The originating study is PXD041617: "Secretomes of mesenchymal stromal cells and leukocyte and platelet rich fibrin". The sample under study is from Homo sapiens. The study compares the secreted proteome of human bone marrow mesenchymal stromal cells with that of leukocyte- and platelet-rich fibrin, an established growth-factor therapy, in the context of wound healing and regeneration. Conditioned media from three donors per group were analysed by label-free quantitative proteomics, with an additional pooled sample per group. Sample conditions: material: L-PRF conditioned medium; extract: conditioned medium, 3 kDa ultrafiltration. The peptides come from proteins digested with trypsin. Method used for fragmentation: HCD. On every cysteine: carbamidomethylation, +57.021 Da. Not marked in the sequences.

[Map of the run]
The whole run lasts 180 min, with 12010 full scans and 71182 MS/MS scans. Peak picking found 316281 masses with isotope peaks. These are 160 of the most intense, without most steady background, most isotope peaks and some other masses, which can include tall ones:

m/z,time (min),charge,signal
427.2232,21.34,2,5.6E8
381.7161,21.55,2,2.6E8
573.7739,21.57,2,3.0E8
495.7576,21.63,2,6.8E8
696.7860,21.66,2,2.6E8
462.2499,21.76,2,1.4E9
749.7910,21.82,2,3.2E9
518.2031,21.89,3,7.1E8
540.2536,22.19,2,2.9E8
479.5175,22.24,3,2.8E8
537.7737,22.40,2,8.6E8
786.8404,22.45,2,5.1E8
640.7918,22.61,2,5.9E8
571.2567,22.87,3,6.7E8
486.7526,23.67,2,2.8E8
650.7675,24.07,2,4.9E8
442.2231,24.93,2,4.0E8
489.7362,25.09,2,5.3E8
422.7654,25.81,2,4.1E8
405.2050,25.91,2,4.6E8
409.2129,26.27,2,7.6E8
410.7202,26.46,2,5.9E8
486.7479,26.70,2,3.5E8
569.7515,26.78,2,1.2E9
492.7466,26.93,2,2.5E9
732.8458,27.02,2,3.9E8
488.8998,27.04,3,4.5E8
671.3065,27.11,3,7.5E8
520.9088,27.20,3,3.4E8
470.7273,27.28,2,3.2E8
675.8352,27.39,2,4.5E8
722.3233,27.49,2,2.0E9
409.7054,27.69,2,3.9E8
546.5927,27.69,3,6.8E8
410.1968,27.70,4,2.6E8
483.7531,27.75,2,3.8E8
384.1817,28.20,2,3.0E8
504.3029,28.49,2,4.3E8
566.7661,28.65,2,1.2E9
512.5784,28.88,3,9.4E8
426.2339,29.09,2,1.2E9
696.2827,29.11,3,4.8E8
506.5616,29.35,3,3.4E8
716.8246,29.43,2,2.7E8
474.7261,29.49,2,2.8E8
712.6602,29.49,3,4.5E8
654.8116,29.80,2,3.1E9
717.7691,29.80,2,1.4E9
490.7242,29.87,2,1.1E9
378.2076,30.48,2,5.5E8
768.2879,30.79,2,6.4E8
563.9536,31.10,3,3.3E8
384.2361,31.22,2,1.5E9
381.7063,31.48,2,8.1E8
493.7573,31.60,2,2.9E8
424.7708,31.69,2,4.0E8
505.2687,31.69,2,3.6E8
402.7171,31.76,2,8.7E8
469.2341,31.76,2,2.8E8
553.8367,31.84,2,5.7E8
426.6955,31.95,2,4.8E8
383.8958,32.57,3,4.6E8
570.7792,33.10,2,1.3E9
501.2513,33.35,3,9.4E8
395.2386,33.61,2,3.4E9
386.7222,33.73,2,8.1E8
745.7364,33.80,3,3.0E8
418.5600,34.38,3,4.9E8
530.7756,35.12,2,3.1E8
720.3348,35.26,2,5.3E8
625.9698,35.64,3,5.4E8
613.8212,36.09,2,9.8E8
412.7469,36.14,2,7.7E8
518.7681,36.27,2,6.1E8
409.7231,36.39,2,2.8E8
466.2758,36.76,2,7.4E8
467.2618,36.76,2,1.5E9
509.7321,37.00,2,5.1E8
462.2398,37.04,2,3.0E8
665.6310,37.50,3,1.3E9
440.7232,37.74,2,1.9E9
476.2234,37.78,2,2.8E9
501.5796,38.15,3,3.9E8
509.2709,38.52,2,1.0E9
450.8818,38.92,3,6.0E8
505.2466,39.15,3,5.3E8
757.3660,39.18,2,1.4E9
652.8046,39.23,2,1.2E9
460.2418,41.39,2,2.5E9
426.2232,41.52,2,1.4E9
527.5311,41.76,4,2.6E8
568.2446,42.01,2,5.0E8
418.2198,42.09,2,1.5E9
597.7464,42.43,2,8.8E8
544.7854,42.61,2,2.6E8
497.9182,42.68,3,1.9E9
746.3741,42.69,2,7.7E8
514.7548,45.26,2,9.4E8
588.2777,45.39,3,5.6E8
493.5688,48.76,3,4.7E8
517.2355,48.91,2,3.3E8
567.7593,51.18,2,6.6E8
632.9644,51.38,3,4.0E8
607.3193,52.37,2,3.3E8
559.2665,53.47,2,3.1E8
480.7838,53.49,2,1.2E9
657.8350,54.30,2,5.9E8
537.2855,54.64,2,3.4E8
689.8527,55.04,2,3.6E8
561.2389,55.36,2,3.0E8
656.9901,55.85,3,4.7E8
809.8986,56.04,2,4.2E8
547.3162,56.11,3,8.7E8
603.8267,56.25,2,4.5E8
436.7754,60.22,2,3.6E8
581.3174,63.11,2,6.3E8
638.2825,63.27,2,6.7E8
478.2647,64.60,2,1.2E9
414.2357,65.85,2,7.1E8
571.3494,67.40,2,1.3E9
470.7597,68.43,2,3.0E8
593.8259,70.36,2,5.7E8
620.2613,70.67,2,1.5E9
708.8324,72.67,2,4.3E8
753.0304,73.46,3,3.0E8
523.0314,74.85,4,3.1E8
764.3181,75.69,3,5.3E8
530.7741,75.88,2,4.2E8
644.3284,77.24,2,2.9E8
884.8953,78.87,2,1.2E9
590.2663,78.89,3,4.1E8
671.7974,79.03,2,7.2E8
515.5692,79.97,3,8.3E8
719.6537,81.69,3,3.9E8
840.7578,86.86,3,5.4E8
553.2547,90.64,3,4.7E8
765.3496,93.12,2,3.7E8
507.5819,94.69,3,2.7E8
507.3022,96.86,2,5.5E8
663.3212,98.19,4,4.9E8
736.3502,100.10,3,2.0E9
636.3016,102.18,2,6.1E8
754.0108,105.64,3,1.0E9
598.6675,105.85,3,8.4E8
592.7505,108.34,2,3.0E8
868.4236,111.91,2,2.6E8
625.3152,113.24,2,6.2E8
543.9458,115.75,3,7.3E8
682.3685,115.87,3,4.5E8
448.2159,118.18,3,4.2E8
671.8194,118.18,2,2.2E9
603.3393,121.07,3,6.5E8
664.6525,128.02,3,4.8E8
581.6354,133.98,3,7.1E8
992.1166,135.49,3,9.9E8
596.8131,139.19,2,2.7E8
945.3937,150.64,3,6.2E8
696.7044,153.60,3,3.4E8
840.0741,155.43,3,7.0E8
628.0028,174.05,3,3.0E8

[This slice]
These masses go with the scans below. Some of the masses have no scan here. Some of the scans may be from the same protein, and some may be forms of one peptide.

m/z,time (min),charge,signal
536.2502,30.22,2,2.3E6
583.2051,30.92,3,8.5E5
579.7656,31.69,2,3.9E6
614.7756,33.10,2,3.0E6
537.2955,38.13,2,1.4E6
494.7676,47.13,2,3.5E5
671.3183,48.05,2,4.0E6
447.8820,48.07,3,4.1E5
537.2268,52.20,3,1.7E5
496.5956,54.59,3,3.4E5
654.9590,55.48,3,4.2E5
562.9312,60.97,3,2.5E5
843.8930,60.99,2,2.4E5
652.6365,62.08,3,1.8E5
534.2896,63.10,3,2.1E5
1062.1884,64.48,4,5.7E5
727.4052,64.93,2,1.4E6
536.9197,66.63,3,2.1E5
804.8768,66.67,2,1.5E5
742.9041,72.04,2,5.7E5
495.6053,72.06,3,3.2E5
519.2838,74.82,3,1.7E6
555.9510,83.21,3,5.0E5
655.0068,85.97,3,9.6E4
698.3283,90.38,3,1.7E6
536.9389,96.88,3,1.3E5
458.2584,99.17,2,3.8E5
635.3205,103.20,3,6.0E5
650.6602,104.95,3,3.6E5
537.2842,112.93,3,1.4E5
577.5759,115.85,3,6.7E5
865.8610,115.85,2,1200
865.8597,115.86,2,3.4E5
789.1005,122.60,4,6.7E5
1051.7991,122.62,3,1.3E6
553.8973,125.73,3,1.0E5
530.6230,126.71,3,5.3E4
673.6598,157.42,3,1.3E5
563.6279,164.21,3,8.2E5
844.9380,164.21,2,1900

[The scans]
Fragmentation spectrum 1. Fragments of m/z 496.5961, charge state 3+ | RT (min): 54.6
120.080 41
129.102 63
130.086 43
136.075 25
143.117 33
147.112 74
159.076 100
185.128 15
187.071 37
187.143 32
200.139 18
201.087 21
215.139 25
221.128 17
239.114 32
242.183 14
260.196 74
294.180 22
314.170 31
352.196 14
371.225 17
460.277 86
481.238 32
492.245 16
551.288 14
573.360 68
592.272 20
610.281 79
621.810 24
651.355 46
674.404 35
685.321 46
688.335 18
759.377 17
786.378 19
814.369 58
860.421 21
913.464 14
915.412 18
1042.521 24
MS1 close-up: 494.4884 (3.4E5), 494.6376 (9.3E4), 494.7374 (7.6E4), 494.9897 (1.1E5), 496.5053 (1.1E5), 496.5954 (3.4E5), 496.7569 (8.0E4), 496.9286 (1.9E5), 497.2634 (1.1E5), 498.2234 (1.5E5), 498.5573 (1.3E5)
Best match: DALRDNETLAELK - firm
From: Tropomodulin-3 (TMOD3, Q9NYL9)
Matched peaks:
129.102: y1-H2O
130.086: y1-NH3
147.112: y1
159.076: a2
185.128: internal AL
187.071: b2
187.143: internal TL-CO
201.087: internal AE
215.139: internal TL
260.196: y2
314.170: internal LAE
371.225: y3-H2O
460.277: y4
573.360: y5
651.355: y11^2
674.404: y6
685.321: b6
814.369: b7
915.412: b8

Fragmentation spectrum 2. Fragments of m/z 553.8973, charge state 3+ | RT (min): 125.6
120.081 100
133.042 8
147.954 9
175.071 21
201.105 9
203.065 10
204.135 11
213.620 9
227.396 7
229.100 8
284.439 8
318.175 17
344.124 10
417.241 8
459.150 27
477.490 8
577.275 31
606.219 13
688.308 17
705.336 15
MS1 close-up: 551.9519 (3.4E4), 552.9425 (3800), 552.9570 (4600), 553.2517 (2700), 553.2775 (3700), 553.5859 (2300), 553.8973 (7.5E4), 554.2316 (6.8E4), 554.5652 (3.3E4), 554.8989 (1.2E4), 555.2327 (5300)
Best match: DSPMDDFFQCVNGK - good
From: Complement factor I (CFI, P05156)
Matched peaks:
120.081: F immonium
133.042: C(cam) immonium
175.071: a2
201.105: internal PM-CO
203.065: b2
204.135: y2
229.100: internal PM
318.175: y3
344.124: internal PMD
417.241: y4
459.150: internal PMDD
577.275: y5
606.219: internal PMDDF
688.308: y6-NH3
705.336: y6

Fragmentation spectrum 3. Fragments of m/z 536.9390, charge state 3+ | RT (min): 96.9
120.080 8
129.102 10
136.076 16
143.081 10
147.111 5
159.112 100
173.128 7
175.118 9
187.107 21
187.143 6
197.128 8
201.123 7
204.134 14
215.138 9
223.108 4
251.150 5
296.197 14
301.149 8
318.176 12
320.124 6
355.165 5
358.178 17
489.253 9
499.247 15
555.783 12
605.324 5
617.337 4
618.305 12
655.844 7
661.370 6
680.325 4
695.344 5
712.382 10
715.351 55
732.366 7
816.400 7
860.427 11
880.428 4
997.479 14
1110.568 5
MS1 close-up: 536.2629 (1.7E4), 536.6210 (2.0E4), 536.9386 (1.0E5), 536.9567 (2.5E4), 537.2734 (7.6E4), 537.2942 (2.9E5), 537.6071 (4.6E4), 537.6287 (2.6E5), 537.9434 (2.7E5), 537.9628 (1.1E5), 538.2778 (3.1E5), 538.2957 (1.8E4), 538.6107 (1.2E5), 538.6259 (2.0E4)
Best match: AASSYLSLTPEQWR - firm
From: Immunoglobulin lambda-like polypeptide 1 (IGLL1, P15814)
Matched peaks:
136.076: Y immonium
143.081: b2
175.118: y1
358.178: y5^2
489.253: y3
618.305: y4
680.325: b7
715.351: y5
816.400: y6

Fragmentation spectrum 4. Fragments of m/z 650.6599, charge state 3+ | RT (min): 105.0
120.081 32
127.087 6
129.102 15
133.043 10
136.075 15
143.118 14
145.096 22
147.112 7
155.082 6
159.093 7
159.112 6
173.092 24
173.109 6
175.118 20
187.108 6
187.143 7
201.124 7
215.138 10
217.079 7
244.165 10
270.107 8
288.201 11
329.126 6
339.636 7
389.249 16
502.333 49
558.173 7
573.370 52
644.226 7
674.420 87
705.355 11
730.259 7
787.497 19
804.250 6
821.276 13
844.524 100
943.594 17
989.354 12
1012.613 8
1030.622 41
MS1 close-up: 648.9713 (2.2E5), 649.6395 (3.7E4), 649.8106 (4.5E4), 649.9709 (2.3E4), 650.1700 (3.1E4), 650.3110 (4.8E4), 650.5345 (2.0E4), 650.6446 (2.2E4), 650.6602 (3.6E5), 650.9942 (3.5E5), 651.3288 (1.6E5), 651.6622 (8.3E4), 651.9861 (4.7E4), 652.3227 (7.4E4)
Best match: ATDSDGNCVSVGITALTLR - firm
From: Fibrocystin-L (PKHD1L1, Q86WI1)
Matched peaks:
133.043: C(cam) immonium
145.096: a2
155.082: b2-H2O
159.112: internal VS-CO
173.092: b2
175.118: y1
187.108: internal VS
187.143: internal IT-CO
215.138: internal IT
217.079: internal TD
270.107: b3-H2O
288.201: y2
389.249: y3
502.333: y4
573.370: y5
674.420: y6
787.497: y7
804.250: b8-NH3
821.276: b8
844.524: y8
943.594: y9
989.354: b10-H2O
1012.613: y10-H2O
1030.622: y10

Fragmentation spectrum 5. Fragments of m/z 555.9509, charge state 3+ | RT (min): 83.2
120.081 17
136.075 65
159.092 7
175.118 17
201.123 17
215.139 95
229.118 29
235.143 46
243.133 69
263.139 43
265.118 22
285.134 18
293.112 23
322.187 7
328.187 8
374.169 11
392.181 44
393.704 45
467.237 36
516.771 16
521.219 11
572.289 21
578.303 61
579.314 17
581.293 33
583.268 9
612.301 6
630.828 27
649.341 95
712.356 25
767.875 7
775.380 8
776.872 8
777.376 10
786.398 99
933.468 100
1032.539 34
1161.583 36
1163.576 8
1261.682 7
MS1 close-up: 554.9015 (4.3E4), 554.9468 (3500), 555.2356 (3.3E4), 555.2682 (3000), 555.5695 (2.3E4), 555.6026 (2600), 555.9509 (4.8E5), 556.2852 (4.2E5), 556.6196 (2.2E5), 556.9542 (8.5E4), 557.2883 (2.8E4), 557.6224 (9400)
Best match: IEYVEVFHAGQAFR - firm
From: Fibrocystin-L (PKHD1L1, Q86WI1)
Matched peaks:
120.081: F immonium
136.075: Y immonium
175.118: y1
201.123: internal VE-CO
215.139: a2
229.118: internal VE
235.143: internal YV-CO
243.133: b2
263.139: internal YV
265.118: internal EY-CO
285.134: internal FH
293.112: internal EY
322.187: y2
328.187: internal VEV
374.169: internal EYV-H2O
392.181: internal EYV
393.704: y7^2
467.237: y8^2
516.771: y9^2
521.219: internal EYVE
572.289: y10-H2O^2
578.303: y5
581.293: y10^2
630.828: y11^2
649.341: y6
712.356: y12^2
767.875: y13-H2O^2
776.872: y13^2
777.376: y13^2 13C
786.398: y7
933.468: y8
1032.539: y9
1161.583: y10

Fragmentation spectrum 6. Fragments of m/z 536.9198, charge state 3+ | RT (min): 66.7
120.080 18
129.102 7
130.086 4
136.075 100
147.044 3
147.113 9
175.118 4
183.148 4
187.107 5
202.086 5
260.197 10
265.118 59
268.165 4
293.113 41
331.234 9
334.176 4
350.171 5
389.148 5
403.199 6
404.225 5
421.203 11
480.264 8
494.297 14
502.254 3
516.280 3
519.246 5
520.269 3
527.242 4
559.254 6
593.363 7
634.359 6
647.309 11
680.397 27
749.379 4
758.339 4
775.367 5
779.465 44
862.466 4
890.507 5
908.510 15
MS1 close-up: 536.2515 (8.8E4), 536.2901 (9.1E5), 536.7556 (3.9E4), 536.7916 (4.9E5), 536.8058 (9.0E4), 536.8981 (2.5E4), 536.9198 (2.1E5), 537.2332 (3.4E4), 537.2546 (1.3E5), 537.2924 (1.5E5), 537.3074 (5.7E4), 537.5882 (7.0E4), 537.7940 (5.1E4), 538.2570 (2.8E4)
Best match: CLDLGFQQGADTQR - good
From: Complement factor I (CFI, P05156)
Matched peaks:
120.080: F immonium
175.118: y1
389.148: b3
404.225: y3
519.246: y4
559.254: b5
647.309: y6
758.339: y7-NH3
775.367: y7

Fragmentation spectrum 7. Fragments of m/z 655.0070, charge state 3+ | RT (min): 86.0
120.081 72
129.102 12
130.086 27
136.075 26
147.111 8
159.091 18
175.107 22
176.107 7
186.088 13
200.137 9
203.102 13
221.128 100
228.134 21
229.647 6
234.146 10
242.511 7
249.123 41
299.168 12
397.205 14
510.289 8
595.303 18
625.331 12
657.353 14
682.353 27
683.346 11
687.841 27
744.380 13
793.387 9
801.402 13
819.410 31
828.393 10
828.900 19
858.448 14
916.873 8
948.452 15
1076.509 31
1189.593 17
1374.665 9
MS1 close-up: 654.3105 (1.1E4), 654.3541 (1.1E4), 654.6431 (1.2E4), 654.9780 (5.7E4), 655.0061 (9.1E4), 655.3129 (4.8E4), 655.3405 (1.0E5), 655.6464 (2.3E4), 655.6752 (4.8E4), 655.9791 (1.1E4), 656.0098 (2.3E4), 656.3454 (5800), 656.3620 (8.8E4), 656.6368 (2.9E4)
Best match: TFLNLGQIQEHGSSYIR - firm
From: Fibrocystin-L (PKHD1L1, Q86WI1)
Matched peaks:
120.081: F immonium
136.075: Y immonium
186.088: internal GQ
200.137: internal LN-CO
221.128: a2
228.134: internal LN
249.123: b2
299.168: internal LGQ
595.303: y10^2
625.331: y5
682.353: y6
687.841: y12^2
744.380: y13^2
801.402: y14^2
819.410: y7
948.452: y8
1076.509: y9
1189.593: y10
1374.665: y12

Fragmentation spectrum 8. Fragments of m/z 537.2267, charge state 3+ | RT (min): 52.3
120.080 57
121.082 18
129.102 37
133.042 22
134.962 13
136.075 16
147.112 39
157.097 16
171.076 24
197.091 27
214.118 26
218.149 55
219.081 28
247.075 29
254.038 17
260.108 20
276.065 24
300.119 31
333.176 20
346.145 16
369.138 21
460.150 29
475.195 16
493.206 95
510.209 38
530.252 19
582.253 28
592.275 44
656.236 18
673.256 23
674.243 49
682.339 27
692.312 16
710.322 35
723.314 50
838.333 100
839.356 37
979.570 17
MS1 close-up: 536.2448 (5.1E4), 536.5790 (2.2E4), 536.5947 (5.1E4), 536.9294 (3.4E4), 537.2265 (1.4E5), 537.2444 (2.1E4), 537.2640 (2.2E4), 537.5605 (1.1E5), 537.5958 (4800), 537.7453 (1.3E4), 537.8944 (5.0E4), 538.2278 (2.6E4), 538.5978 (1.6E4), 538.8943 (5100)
Best match: VNPSDCVDMVCDAK - firm
From: Fibrocystin-L (PKHD1L1, Q86WI1)
Matched peaks:
129.102: y1-H2O
133.042: C(cam) immonium
147.112: y1
197.091: b2-NH3
214.118: b2
218.149: y2
219.081: internal DM-CO
247.075: internal DM
260.108: internal CV
276.065: internal DC
300.119: internal PSD
333.176: y3
346.145: internal VDM
460.150: internal PSDC
475.195: y4-H2O
493.206: y4
592.275: y5
656.236: b6-NH3
673.256: b6
674.243: internal PSDCVD
723.314: y6

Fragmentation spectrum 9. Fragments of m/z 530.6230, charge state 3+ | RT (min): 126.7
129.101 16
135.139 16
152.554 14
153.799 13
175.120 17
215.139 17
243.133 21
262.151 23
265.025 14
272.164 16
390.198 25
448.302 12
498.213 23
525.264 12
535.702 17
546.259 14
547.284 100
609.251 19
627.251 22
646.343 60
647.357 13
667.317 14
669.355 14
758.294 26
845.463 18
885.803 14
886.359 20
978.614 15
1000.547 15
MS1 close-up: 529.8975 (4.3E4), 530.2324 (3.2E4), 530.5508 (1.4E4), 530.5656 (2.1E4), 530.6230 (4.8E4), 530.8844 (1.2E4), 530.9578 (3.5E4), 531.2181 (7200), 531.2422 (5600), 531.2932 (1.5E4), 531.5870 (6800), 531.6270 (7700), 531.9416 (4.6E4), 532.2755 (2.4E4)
Best match: IEFILDNVVGVESR - good
From: Fibrocystin-L (PKHD1L1, Q86WI1)
Matched peaks:
175.120: y1
215.139: a2
243.133: b2
262.151: y2
390.198: b3
547.284: y5
646.343: y6

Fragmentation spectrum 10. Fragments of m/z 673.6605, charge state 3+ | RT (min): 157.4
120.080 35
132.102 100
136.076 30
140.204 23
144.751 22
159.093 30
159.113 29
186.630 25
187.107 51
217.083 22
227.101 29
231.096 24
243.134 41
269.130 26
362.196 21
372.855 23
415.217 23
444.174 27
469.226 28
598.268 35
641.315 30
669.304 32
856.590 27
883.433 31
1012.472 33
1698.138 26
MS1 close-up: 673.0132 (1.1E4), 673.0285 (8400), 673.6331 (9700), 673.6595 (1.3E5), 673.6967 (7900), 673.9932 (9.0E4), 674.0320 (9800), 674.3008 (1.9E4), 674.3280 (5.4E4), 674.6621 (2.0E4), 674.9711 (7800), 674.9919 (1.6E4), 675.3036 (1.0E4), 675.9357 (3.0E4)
Best match: VSLDPELEEALTSASDTEL - good
From: Tropomodulin-3 (TMOD3, Q9NYL9)
Matched peaks:
132.102: y1
159.113: a2
187.107: b2
217.083: internal DT
227.101: internal PE
231.096: internal TE
243.134: y2-H2O
362.196: y3
415.217: b4
469.226: internal PELE
598.268: internal PELEE
641.315: b6
669.304: internal PELEEA
883.433: b8
1012.472: b9

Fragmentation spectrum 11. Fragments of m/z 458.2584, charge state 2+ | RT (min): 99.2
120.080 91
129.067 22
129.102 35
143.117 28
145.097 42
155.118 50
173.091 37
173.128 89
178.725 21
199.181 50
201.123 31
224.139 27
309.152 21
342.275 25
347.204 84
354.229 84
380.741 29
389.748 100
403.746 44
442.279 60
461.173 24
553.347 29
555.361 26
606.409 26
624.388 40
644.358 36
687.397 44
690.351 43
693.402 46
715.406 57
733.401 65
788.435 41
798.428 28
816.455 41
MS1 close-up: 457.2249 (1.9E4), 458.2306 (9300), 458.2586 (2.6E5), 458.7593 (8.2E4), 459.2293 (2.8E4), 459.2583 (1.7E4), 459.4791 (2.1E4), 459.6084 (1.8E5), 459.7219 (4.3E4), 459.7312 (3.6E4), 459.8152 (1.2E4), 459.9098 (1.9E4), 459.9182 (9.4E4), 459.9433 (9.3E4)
Best match: unidentified

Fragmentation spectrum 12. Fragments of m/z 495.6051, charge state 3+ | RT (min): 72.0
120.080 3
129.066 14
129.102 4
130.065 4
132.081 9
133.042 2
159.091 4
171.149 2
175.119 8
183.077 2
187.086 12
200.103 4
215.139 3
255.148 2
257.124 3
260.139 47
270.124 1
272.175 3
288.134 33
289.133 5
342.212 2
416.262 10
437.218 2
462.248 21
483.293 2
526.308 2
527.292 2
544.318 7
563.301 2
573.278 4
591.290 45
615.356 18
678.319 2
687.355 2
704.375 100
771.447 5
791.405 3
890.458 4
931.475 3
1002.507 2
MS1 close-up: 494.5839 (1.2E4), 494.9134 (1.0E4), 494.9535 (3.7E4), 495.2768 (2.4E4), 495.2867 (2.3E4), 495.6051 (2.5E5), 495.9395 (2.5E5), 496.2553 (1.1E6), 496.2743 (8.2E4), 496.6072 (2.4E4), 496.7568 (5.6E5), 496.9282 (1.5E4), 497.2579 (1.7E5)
Best match: AQGLLACGVAQGALR - firm
From: Peptidoglycan recognition protein 1 (PGLYRP1, O75594)
Matched peaks:
133.042: C(cam) immonium
175.119: y1
183.077: b2-NH3
200.103: b2
257.124: b3
342.212: y3-NH3
416.262: y4
483.293: b5
527.292: y5-NH3
544.318: y5
615.356: y6
771.447: y8
931.475: y9
1002.507: y10

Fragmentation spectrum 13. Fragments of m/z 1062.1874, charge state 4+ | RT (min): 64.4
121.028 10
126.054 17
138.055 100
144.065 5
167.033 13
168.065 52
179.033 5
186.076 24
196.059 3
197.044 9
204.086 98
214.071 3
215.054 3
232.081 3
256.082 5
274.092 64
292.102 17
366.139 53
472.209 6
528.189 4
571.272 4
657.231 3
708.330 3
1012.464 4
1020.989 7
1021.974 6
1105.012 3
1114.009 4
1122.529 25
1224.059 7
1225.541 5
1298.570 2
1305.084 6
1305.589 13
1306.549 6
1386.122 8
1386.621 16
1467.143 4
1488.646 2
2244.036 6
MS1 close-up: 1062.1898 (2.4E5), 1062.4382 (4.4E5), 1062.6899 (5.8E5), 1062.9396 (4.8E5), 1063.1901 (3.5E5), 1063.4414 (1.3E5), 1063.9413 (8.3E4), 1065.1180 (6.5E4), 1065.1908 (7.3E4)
Best match: LSDLSIN[+2204.7724]STECLHVHCR - good
From: Complement factor I (CFI, P05156)
Matched peaks:
138.055: oxonium HexNAc fragment
144.065: oxonium HexNAc fragment
168.065: oxonium HexNAc-2H2O
186.076: oxonium HexNAc-H2O
204.086: oxonium HexNAc
274.092: oxonium NeuAc-H2O
292.102: oxonium NeuAc
366.139: oxonium HexHexNAc
472.209: y3
528.189: oxonium Hex2HexNAc
571.272: y4
657.231: oxonium HexHexNAcNeuAc
708.330: y5
1020.989: Y0^2
1122.529: Y1^2
1224.059: Y2^2
1298.570: y10
1305.084: Y3^2
1305.589: Y3^2 13C
1386.122: Y4^2
1386.621: Y4^2 13C
1467.143: Y5^2
2244.036: Y1

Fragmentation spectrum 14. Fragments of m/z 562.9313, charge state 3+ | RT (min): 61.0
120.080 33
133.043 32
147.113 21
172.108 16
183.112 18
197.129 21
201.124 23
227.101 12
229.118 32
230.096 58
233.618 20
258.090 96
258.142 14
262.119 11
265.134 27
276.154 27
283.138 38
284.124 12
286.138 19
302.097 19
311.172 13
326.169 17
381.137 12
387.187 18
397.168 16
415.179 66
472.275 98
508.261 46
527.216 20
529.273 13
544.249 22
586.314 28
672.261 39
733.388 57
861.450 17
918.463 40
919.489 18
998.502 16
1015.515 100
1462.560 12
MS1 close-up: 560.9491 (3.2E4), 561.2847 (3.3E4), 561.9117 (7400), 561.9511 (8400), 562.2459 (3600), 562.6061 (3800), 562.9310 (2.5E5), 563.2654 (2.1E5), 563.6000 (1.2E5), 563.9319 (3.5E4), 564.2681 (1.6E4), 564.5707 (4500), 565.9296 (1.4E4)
Best match: IDGEPCPGQFNPVEK - firm
From: Fibrocystin-L (PKHD1L1, Q86WI1)
Matched peaks:
120.080: F immonium
133.043: C(cam) immonium
147.113: y1
197.129: internal PV
201.124: a2
227.101: internal EP
229.118: b2
230.096: internal PC-CO
258.090: internal PC
258.142: a3
262.119: internal FN
276.154: y2
283.138: internal PGQ
284.124: internal GEP
286.138: b3
302.097: internal DGE
311.172: internal NPV
326.169: internal PVE
387.187: a4
397.168: b4-H2O
415.179: b4
472.275: y4
508.261: y9^2
544.249: internal PGQFN
586.314: y5
672.261: b6
733.388: y6
861.450: y7
918.463: y8
998.502: y9-NH3
1015.515: y9

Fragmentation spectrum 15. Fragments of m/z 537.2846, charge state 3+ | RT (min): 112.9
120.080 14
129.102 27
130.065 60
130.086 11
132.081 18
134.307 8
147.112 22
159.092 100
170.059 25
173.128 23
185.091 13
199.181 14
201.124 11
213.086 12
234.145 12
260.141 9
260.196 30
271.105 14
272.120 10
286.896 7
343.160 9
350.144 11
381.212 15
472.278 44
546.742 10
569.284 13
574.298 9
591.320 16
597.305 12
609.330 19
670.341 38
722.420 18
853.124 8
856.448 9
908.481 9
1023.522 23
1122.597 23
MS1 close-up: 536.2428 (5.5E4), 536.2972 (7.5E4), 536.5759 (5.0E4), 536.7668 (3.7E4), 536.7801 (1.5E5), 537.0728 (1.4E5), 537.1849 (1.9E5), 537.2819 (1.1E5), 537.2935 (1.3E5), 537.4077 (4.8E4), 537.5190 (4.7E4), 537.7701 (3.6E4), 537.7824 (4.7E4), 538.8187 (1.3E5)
Best match: WTTVVDWIHPDLK - firm
From: Complement factor I (CFI, P05156)
Matched peaks:
129.102: y1-H2O
130.086: y1-NH3
147.112: y1
159.092: W immonium
173.128: internal TV-CO
185.091: internal PD-CO
201.124: internal TV
213.086: internal PD
260.141: a2
260.196: y2
350.144: internal HPD
472.278: y4
591.320: y5-H2O
609.330: y5
722.420: y6
908.481: y7
1023.522: y8
1122.597: y9

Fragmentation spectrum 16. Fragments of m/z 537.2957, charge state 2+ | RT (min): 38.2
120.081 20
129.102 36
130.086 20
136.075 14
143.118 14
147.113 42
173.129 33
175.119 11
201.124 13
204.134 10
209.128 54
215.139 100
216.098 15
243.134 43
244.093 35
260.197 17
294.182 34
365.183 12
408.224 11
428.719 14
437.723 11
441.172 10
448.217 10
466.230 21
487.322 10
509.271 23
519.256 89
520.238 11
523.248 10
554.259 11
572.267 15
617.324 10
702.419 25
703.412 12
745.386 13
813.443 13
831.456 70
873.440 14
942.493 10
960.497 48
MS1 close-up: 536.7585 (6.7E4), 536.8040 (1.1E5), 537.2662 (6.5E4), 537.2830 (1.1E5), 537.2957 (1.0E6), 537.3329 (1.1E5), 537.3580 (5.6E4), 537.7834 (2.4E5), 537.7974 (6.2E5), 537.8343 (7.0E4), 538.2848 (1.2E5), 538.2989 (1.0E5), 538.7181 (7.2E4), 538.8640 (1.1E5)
Best match: LEENTNILK - firm
From: Tropomodulin-3 (TMOD3, Q9NYL9)
Matched peaks:
129.102: y1-H2O
130.086: y1-NH3
147.113: y1
215.139: a2
216.098: internal NT
243.134: b2
244.093: internal EN
260.197: y2
487.322: y4
702.419: y6
813.443: y7-H2O
831.456: y7
942.493: y8-H2O
960.497: y8

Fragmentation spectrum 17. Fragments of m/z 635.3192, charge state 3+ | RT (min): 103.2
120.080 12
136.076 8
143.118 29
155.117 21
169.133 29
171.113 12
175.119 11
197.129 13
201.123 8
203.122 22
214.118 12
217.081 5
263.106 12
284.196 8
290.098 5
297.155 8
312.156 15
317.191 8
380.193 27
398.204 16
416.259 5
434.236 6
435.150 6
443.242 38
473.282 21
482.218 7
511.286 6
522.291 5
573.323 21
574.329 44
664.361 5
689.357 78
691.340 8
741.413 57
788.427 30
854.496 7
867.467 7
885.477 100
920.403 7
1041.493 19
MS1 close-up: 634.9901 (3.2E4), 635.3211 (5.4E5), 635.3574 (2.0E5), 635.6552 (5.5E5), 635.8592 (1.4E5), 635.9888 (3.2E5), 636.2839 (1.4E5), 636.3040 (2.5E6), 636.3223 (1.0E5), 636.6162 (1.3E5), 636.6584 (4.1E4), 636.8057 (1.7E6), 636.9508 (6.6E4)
Best match: GLLSDSMTDVPVDTGVAAR - firm
From: Tumor protein D54 (TPD52L2, O43399)
Matched peaks:
143.118: a2
169.133: internal VP-CO
171.113: b2
175.119: y1
197.129: internal VP
201.123: internal LS
217.081: internal TD
284.196: b3
290.098: internal SDS
312.156: internal DVP
317.191: y3
416.259: y4
434.236: y9-H2O^2
435.150: internal DSMT
443.242: y9^2
473.282: y5
574.329: y6
689.357: y7
788.427: y8
867.467: y9-H2O
885.477: y9
920.403: b9

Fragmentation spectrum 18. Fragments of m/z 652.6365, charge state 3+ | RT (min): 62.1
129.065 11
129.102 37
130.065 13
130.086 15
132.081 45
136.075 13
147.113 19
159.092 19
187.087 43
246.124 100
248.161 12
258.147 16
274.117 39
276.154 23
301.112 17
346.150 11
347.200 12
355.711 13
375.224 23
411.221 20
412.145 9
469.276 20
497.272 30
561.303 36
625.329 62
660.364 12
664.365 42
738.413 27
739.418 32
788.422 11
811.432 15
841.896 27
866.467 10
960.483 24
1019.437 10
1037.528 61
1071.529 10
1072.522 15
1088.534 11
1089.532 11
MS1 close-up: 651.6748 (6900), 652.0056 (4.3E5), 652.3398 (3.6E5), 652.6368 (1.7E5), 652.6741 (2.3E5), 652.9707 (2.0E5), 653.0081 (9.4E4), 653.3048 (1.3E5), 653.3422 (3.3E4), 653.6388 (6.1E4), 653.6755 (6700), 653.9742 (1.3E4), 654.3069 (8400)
Best match: SWGENCGKPEFPGVYTK - good
From: Complement factor I (CFI, P05156)
Matched peaks:
129.102: y1-H2O
130.086: y1-NH3
136.075: Y immonium
147.113: y1
159.092: W immonium
246.124: a2
248.161: y2
274.117: b2
301.112: internal GEN
411.221: y3
664.365: y6
811.432: y7
841.896: y15^2
1037.528: y9

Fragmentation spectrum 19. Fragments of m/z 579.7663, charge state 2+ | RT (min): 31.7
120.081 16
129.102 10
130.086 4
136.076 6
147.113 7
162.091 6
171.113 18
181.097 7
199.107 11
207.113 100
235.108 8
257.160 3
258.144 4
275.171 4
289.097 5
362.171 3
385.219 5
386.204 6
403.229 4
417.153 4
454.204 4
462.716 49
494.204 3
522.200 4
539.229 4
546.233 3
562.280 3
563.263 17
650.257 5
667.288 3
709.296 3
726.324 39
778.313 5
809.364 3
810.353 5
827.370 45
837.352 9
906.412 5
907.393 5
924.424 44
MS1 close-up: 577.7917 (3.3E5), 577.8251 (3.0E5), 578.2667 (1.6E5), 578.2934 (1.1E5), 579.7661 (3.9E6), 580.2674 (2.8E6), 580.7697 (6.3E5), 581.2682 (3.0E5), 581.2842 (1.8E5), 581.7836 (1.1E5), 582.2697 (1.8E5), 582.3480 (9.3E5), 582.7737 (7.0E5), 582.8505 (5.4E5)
Best match: SFPTYCQQK - firm
From: Complement factor I (CFI, P05156)
Matched peaks:
120.081: F immonium
129.102: y1-H2O
130.086: y1-NH3
136.076: Y immonium
147.113: y1
171.113: internal PT-CO
181.097: internal PT-H2O
199.107: internal PT
207.113: a2
235.108: b2
257.160: y2-H2O
258.144: y2-NH3
275.171: y2
289.097: internal CQ
362.171: internal PTY
385.219: y3-H2O
386.204: y3-NH3
403.229: y3
417.153: internal CQQ
454.204: y7-NH3^2
462.716: y7^2
522.200: internal PTYC
546.233: y4-NH3
563.263: y4
650.257: internal PTYCQ
709.296: y5-NH3
726.324: y5
778.313: internal PTYCQQ
809.364: y6-H2O
827.370: y6
906.412: y7-H2O
907.393: y7-NH3
924.424: y7

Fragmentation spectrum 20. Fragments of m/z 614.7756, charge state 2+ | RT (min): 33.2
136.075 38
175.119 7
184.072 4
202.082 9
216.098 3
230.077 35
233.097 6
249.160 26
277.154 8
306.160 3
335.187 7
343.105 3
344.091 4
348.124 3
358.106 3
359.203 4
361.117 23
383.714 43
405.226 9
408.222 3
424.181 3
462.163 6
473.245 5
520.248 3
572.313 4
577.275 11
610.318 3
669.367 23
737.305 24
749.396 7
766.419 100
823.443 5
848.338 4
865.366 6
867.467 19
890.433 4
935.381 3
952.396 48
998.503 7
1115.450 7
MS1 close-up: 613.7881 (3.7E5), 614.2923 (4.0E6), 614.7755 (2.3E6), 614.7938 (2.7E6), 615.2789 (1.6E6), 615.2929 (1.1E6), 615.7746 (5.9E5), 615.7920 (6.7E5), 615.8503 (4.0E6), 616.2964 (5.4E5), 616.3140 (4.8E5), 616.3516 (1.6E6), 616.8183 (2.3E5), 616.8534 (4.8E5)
Best match: LYSQCGDVMR - firm
From: Myosin light polypeptide 6 (MYL6, P60660) (or a close relative)
Matched peaks:
136.075: Y immonium
175.119: y1
249.160: a2
277.154: b2
306.160: y2
405.226: y3
424.181: y7-H2O^2
520.248: y4
577.275: y5
737.305: y6
848.338: y7-NH3
865.366: y7
935.381: y8-NH3
952.396: y8
1115.450: y9

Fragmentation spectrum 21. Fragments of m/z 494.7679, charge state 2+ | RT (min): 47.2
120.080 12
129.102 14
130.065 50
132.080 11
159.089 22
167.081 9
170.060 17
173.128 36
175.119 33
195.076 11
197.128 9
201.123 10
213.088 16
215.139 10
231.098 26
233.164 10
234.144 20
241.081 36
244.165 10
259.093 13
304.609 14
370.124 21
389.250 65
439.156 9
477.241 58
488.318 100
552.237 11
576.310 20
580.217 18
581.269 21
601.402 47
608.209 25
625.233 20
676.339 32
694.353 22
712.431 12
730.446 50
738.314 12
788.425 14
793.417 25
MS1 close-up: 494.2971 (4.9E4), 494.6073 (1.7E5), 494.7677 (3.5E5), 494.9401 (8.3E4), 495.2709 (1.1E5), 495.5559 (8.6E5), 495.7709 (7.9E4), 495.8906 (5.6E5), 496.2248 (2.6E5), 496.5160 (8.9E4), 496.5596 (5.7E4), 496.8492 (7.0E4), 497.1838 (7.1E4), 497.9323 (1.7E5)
Best match: EEEIVTLR - firm
From: Tumor protein D54 (TPD52L2, O43399)
Matched peaks:
173.128: internal VT-CO
175.119: y1
197.128: internal TL-H2O
201.123: internal VT
215.139: internal TL
231.098: a2
241.081: b2-H2O
259.093: b2
370.124: b3-H2O
389.250: y3
488.318: y4
601.402: y5
712.431: y6-H2O
730.446: y6

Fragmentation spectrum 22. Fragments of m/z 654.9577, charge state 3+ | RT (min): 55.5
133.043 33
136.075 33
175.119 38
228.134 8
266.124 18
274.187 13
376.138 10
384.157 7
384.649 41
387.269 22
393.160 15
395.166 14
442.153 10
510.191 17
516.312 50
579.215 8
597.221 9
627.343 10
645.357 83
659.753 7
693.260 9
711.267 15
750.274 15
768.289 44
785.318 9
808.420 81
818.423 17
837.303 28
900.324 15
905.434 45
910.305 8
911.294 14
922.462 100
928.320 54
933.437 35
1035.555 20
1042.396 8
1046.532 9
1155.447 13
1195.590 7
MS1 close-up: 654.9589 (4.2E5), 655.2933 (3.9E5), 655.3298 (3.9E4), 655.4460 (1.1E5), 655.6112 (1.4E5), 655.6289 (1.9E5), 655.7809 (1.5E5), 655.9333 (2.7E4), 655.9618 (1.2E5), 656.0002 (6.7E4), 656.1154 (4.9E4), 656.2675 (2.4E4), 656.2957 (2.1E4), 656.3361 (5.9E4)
Best match: AGHEDSNGCINYEELVR - firm
From: a variant or close relative of Myosin light polypeptide 6 (MYL6, P60660)
Matched peaks:
133.043: C(cam) immonium
136.075: Y immonium
175.119: y1
228.134: internal IN
266.124: b3
274.187: y2
376.138: b8-NH3^2
384.649: b8^2
387.269: y3
395.166: b4
510.191: b5
516.312: y4
579.215: b6-H2O
597.221: b6
627.343: y5-H2O
645.357: y5
659.753: b12^2
693.260: b7-H2O
711.267: b7
750.274: b8-H2O
768.289: b8
808.420: y6
900.324: a9
905.434: y7-NH3
910.305: b9-H2O
911.294: b9-NH3
922.462: y7
928.320: b9
1035.555: y8
1155.447: b11

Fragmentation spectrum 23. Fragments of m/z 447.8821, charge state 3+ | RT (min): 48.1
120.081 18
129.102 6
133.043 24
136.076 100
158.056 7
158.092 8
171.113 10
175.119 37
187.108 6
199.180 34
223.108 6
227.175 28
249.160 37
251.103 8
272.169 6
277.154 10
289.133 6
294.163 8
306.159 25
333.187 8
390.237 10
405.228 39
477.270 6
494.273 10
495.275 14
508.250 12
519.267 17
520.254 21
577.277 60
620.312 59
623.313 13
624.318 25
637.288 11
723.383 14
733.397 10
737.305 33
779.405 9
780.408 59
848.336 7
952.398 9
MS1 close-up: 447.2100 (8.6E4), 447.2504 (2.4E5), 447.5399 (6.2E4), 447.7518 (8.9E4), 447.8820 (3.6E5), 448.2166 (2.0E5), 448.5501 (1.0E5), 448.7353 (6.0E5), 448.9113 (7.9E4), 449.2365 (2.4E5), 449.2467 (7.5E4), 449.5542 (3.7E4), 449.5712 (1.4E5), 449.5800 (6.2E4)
Compared with scan 20, the neutral mass is about 113.09 Da heavier. The peaks in common include scan 20's y1, y2, y3, y4, y5, y6 and y8. Shifted by that mass: that scan's b2 to 390.237 (b3 here).
Best match: ILYSQCGDVMR - firm
From: Myosin light polypeptide 6 (MYL6, P60660) (or a close relative)
Matched peaks:
133.043: C(cam) immonium
136.076: Y immonium
158.092: y1-NH3
175.119: y1
199.180: a2
223.108: internal YS-CO
227.175: b2
249.160: internal LY-CO
251.103: internal YS
277.154: internal LY
289.133: y2-NH3
306.159: y2
390.237: b3
405.228: y3
477.270: b4
520.254: y4
577.277: y5
737.305: y6
848.336: y7-NH3
952.398: y8

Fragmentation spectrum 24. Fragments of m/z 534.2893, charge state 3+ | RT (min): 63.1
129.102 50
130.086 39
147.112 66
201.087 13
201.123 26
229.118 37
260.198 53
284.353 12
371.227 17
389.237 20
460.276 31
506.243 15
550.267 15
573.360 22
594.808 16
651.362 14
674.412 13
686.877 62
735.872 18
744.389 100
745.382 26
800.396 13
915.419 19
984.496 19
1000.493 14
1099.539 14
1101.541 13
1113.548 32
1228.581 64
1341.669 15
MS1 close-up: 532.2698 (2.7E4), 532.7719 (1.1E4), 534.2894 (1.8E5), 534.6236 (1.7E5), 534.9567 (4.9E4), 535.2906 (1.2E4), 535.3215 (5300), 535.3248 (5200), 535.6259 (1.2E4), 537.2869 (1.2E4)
Relative to scan 1, this peptide measures about 113.08 Da heavier. Recurring here: scan 1's y1, y2, y4, y5, y6 and y11^2.
Best match: IDALRDNETLAELK - firm
From: Tropomodulin-3 (TMOD3, Q9NYL9)
Matched peaks:
129.102: y1-H2O
130.086: y1-NH3
147.112: y1
201.087: internal AE
201.123: a2
229.118: b2
260.198: y2
371.227: y3-H2O
389.237: y3
460.276: y4
506.243: b9-NH3^2
573.360: y5
594.808: y10^2
651.362: y11^2
674.412: y6
686.877: y12^2
735.872: y13-NH3^2
744.389: y13^2
1341.669: b12

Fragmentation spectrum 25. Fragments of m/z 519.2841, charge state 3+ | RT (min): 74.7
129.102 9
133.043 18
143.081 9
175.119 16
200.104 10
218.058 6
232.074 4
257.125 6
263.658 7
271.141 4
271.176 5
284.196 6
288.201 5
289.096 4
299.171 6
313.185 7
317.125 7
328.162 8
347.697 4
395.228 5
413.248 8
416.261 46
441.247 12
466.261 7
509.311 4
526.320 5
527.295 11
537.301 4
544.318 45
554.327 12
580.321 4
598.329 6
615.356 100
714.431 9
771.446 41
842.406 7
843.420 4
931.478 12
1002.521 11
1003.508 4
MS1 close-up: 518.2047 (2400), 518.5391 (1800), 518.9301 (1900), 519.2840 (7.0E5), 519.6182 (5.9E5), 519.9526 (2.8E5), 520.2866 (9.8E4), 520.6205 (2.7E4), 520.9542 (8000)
Against scan 12, this peptide measures about 71.04 Da heavier. Recurring here: that scan's y1, y4, y5, y6, y8, y9 and y10. Shifted by that mass: scan 12's b2 to 271.141 (b3 here), b3 to 328.162 (b4 here), b5 to 554.327 (b6 here).
Best match: AAQGLLACGVAQGALR - firm
From: Peptidoglycan recognition protein 1 (PGLYRP1, O75594)
Matched peaks:
133.043: C(cam) immonium
143.081: b2
175.119: y1
200.104: internal AQ
218.058: internal CG
232.074: internal AC
257.125: internal AQG
271.141: b3
271.176: y2-NH3
284.196: internal GLL
288.201: y2
289.096: internal ACG
299.171: internal QGL
317.125: internal CGV
328.162: b4
413.248: a5
416.261: y4
441.247: b5
527.295: y5-NH3
537.301: b6-NH3
544.318: y5
554.327: b6
598.329: y6-NH3
615.356: y6
714.431: y7
771.446: y8
842.406: b9
931.478: y9
1002.521: y10

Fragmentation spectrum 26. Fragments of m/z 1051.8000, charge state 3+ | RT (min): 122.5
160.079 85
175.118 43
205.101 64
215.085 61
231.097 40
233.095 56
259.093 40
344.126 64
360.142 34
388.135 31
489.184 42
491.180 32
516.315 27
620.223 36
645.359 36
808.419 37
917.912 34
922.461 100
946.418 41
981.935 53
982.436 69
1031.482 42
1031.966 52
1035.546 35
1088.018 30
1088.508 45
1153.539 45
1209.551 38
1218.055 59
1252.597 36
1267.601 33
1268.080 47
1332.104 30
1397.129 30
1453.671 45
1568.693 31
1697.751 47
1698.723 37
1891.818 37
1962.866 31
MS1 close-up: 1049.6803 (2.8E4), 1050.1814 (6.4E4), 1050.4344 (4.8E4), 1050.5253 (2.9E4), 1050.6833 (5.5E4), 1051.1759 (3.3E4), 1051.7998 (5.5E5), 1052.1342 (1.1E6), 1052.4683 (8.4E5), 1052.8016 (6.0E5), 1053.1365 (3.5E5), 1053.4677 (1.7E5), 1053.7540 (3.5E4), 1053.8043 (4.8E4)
Relative to scan 22, the neutral mass is about 1190.53 Da heavier. Recurring here: scan 22's y1, y4, y5, y6, y7 and y8.
Best match: MTEEEVEMLVAGHEDSNGCINYEELVR - firm
From: a variant or close relative of Myosin light polypeptide 6 (MYL6, P60660)
Matched peaks:
175.118: y1
205.101: a2
215.085: b2-H2O
231.097: internal TE
233.095: b2
259.093: internal EE
344.126: b3-H2O
360.142: internal TEE
388.135: internal EEE
489.184: internal TEEE
491.180: b4
516.315: y4
620.223: b5
645.359: y5
808.419: y6
917.912: y15^2
922.461: y7
946.418: y16^2
981.935: y17^2
982.436: y17^2 13C
1031.482: y18^2
1035.546: y8
1088.018: y19^2
1153.539: y20^2
1209.551: y21-NH3^2
1218.055: y21^2
1252.597: y10
1267.601: y22^2
1332.104: y23^2
1453.671: y12
1568.693: y13
1697.751: y14
1891.818: y16
1962.866: y17

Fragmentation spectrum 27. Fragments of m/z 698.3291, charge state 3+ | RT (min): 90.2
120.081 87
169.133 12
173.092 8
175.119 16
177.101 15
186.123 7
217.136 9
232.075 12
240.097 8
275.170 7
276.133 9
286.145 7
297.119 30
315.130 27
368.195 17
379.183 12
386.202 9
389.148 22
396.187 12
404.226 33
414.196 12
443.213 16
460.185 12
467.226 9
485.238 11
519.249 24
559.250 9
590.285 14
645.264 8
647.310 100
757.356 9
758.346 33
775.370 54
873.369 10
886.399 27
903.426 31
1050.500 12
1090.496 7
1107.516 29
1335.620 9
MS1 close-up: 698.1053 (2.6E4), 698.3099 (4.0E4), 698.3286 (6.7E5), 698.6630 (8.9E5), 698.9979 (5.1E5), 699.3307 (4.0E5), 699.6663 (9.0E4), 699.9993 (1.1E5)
Against scan 6, this peptide measures about 484.23 Da heavier. Shared peaks include scan 6's y1, y3, y4, y6 and y7. Shifted by that mass: scan 6's b3 to 873.369 (b8 here).
Best match: EANVACLDLGFQQGADTQR - firm
From: Complement factor I (CFI, P05156)
Matched peaks:
120.081: F immonium
173.092: a2
175.119: y1
232.075: internal AC
276.133: internal FQ
297.119: b3-H2O
315.130: b3
379.183: y7-H2O^2
386.202: a4
389.148: internal CLD
396.187: b4-H2O
404.226: y3
414.196: b4
443.213: y8-H2O^2
460.185: internal ACLD
467.226: b5-H2O
485.238: b5
519.249: y4
590.285: y5
645.264: b6
647.310: y6
757.356: y7-H2O
758.346: b7
775.370: y7
873.369: b8
886.399: y8-NH3
903.426: y8
1050.500: y9
1090.496: y10-NH3
1107.516: y10
1335.620: y12

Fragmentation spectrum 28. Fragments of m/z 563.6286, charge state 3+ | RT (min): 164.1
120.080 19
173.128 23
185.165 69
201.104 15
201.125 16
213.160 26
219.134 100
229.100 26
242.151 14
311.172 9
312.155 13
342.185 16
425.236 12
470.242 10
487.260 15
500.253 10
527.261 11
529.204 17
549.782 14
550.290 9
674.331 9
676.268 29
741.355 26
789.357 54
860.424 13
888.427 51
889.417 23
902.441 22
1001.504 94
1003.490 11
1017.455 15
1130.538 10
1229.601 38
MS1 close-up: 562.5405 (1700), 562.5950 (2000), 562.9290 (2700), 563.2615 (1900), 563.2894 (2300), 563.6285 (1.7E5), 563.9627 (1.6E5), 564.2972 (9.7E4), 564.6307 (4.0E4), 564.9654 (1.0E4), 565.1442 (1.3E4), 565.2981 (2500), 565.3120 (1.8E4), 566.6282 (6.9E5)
Best match: VLDFEHFLPMLQTV - firm
From: Myosin light polypeptide 6 (MYL6, P60660)
Matched peaks:
120.080: F immonium
185.165: a2
201.104: internal PM-CO
201.125: y2-H2O
213.160: b2
219.134: y2
229.100: internal PM
242.151: internal LQ
342.185: internal LPM
470.242: internal PMLQ
527.261: internal EHFL
529.204: internal DFEH
549.782: b9^2
741.355: b6
860.424: a7
888.427: b7
1001.504: b8
1229.601: b10

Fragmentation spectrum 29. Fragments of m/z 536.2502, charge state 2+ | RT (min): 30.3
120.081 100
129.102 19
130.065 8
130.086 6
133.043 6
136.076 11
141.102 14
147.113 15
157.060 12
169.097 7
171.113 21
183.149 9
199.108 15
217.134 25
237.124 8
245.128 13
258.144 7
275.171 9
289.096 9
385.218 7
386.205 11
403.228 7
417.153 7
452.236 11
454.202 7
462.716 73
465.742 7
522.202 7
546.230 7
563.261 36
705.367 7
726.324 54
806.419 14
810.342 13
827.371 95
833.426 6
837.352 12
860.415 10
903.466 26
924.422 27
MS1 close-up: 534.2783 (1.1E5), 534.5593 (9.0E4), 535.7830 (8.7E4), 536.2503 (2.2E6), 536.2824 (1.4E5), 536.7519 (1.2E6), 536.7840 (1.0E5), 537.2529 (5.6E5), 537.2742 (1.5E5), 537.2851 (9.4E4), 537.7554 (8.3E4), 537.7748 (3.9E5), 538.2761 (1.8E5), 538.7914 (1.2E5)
Compared with scan 19, the neutral mass is about 87.03 Da lighter. Recurring here: that scan's y1, y2, y3, y4, y5, y6, y7 and y7^2.
Best match: FPTYCQQK - firm
From: Complement factor I (CFI, P05156)
Matched peaks:
120.081: F immonium
129.102: y1-H2O
130.086: y1-NH3
133.043: C(cam) immonium
136.076: Y immonium
147.113: y1
171.113: internal PT-CO
199.108: internal PT
217.134: a2
245.128: b2
258.144: y2-NH3
275.171: y2
289.096: internal CQ
385.218: y3-H2O
386.205: y3-NH3
403.228: y3
417.153: internal CQQ
454.202: y7-NH3^2
462.716: y7^2
522.202: internal PTYC
546.230: y4-NH3
563.261: y4
726.324: y5
810.342: y6-NH3
827.371: y6
924.422: y7

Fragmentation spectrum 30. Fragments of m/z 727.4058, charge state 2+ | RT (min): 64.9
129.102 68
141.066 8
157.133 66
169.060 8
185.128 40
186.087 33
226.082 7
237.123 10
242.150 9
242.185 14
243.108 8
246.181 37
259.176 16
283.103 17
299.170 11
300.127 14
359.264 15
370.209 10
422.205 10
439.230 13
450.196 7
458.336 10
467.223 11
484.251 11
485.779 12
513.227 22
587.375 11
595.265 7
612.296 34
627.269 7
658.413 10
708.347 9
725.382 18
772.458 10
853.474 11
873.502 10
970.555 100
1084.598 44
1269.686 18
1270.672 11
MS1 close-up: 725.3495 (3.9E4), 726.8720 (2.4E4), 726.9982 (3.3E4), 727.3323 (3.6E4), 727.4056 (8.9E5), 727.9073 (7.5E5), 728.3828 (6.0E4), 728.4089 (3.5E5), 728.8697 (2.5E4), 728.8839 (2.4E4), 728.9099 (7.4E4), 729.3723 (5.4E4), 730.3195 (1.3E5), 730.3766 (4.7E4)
Best match: ALGQNPTNAEVLKV - firm
From: Myosin light polypeptide 6 (MYL6, P60660) (or a close relative)
Matched peaks:
157.133: a2
185.128: b2
186.087: internal GQ
242.150: b3
242.185: internal LK
243.108: internal QN
246.181: y2
299.170: internal LGQ
300.127: internal GQN
359.264: y3
370.209: b4
458.336: y4
467.223: b5-NH3
484.251: b5
485.779: y9^2
513.227: internal PTNAE
587.375: y5
612.296: internal PTNAEV
658.413: y6
772.458: y7
873.502: y8
970.555: y9
1084.598: y10
1269.686: y12

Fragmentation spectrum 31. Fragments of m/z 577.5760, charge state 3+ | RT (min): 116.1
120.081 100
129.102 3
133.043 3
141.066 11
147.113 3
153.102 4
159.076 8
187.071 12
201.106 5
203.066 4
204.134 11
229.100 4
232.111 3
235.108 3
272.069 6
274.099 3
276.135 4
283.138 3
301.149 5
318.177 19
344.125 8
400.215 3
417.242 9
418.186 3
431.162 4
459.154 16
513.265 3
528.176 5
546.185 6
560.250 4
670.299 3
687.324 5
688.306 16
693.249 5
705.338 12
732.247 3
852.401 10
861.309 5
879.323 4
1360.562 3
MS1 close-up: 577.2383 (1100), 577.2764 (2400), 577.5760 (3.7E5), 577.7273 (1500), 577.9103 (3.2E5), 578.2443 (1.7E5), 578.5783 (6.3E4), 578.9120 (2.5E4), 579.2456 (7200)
Compared with scan 2, this peptide measures about 71.04 Da heavier. Recurring here: that scan's y2, y3, y4 and y6. Moved by the same mass: scan 2's b2 to 274.099 (b3 here).
Best match: ADSPMDDFFQCVNGK - firm
From: Complement factor I (CFI, P05156)
Matched peaks:
120.081: F immonium
129.102: y1-H2O
133.043: C(cam) immonium
147.113: y1
159.076: a2
187.071: b2
201.106: internal PM-CO
203.066: internal DS
204.134: y2
229.100: internal PM
274.099: b3
276.135: internal FQ
301.149: y3-NH3
318.177: y3
344.125: internal PMD
400.215: y4-NH3
417.242: y4
418.186: y7-NH3^2
431.162: internal DSPM
459.154: internal PMDD
560.250: y5-NH3
688.306: y6-NH3
705.338: y6
732.247: b7
852.401: y7
861.309: b8-H2O
879.323: b8
1360.562: y11

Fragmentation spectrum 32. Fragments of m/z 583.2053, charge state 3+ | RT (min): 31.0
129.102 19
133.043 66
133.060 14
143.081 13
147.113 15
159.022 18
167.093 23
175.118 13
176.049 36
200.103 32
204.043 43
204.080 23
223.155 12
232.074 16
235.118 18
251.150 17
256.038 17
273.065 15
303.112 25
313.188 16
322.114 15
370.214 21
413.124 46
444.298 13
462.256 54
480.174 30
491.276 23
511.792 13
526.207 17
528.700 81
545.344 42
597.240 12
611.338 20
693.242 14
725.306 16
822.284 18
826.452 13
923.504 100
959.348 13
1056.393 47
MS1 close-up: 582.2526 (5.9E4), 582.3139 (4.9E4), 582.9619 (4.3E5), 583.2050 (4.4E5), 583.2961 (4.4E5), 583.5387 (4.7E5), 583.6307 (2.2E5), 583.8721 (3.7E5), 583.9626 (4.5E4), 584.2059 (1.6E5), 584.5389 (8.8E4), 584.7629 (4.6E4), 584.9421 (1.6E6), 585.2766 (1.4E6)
Best match: unassigned

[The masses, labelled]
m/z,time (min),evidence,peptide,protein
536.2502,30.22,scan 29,FPTYCQQK,CFI
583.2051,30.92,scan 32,not assigned,-
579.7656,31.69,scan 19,SFPTYCQQK,CFI
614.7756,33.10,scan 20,LYSQCGDVMR,MYL6 (or a close relative)
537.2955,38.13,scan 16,LEENTNILK,TMOD3
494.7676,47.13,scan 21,EEEIVTLR,TPD52L2
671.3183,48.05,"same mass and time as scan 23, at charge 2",ILYSQCGDVMR,MYL6 (or a close relative)
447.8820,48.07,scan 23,ILYSQCGDVMR,MYL6 (or a close relative)
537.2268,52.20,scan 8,VNPSDCVDMVCDAK,PKHD1L1
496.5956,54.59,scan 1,DALRDNETLAELK,TMOD3
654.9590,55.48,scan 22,AGHEDSNGCINYEELVR,a variant or close relative of MYL6
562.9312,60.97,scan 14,IDGEPCPGQFNPVEK,PKHD1L1
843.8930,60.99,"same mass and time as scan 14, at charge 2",IDGEPCPGQFNPVEK,PKHD1L1
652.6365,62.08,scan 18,SWGENCGKPEFPGVYTK,CFI
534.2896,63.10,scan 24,IDALRDNETLAELK,TMOD3
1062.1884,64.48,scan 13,LSDLSIN[+2204.7724]STECLHVHCR,CFI
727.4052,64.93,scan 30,ALGQNPTNAEVLKV,MYL6 (or a close relative)
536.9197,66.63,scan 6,CLDLGFQQGADTQR,CFI
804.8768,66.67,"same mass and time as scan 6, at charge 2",CLDLGFQQGADTQR,CFI
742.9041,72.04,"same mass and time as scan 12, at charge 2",AQGLLACGVAQGALR,PGLYRP1
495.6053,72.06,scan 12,AQGLLACGVAQGALR,PGLYRP1
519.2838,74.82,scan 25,AAQGLLACGVAQGALR,PGLYRP1
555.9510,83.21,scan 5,IEYVEVFHAGQAFR,PKHD1L1
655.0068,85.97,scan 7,TFLNLGQIQEHGSSYIR,PKHD1L1
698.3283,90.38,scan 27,EANVACLDLGFQQGADTQR,CFI
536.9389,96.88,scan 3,AASSYLSLTPEQWR,IGLL1
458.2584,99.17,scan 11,not assigned,-
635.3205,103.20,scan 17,GLLSDSMTDVPVDTGVAAR,TPD52L2
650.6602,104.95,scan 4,ATDSDGNCVSVGITALTLR,PKHD1L1
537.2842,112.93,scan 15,WTTVVDWIHPDLK,CFI
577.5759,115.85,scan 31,ADSPMDDFFQCVNGK,CFI
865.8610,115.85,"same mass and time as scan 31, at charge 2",ADSPMDDFFQCVNGK,CFI
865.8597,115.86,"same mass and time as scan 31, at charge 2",ADSPMDDFFQCVNGK,CFI
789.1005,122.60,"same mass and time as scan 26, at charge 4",MTEEEVEMLVAGHEDSNGCINYEELVR,a variant or close relative of MYL6
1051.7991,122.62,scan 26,MTEEEVEMLVAGHEDSNGCINYEELVR,a variant or close relative of MYL6
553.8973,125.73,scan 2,DSPMDDFFQCVNGK,CFI
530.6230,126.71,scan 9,IEFILDNVVGVESR,PKHD1L1
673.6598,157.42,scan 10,VSLDPELEEALTSASDTEL,TMOD3
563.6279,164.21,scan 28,VLDFEHFLPMLQTV,MYL6
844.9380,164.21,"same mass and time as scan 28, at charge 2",VLDFEHFLPMLQTV,MYL6

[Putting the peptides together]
- Scans 1, 10, 16 and 24: 4 peptides of Tropomodulin-3 (TMOD3, Q9NYL9). These scans cover residues 113-131, 276-289 and 309-317 of its 352 residues.
- Scans 2, 6, 13, 15, 18, 19, 27, 29 and 31: 9 peptides of Complement factor I (CFI, P05156). These scans cover residues 81-89, 149-167, 171-187, 219-233, 393-405 and 545-561 of its 583 residues.
- Scans 4, 5, 7, 8, 9 and 14: 6 peptides of Fibrocystin-L (PKHD1L1, Q86WI1). These scans cover residues 2457-2470, 3322-3338, 3436-3450, 3667-3680, 4106-4124 and 4167-4180 of its 4243 residues.
- Scans 12 and 25: 2 peptides of Peptidoglycan recognition protein 1 (PGLYRP1, O75594). These scans cover residues 147-162 of its 196 residues.
- Scans 17 and 21: 2 peptides of Tumor protein D54 (TPD52L2, O43399). These scans cover residues 16-34 and 57-64 of its 206 residues.
- Scans 20, 22, 23, 26, 28 and 30: 6 peptides of Myosin light polypeptide 6 (MYL6, P60660) or of its close relatives.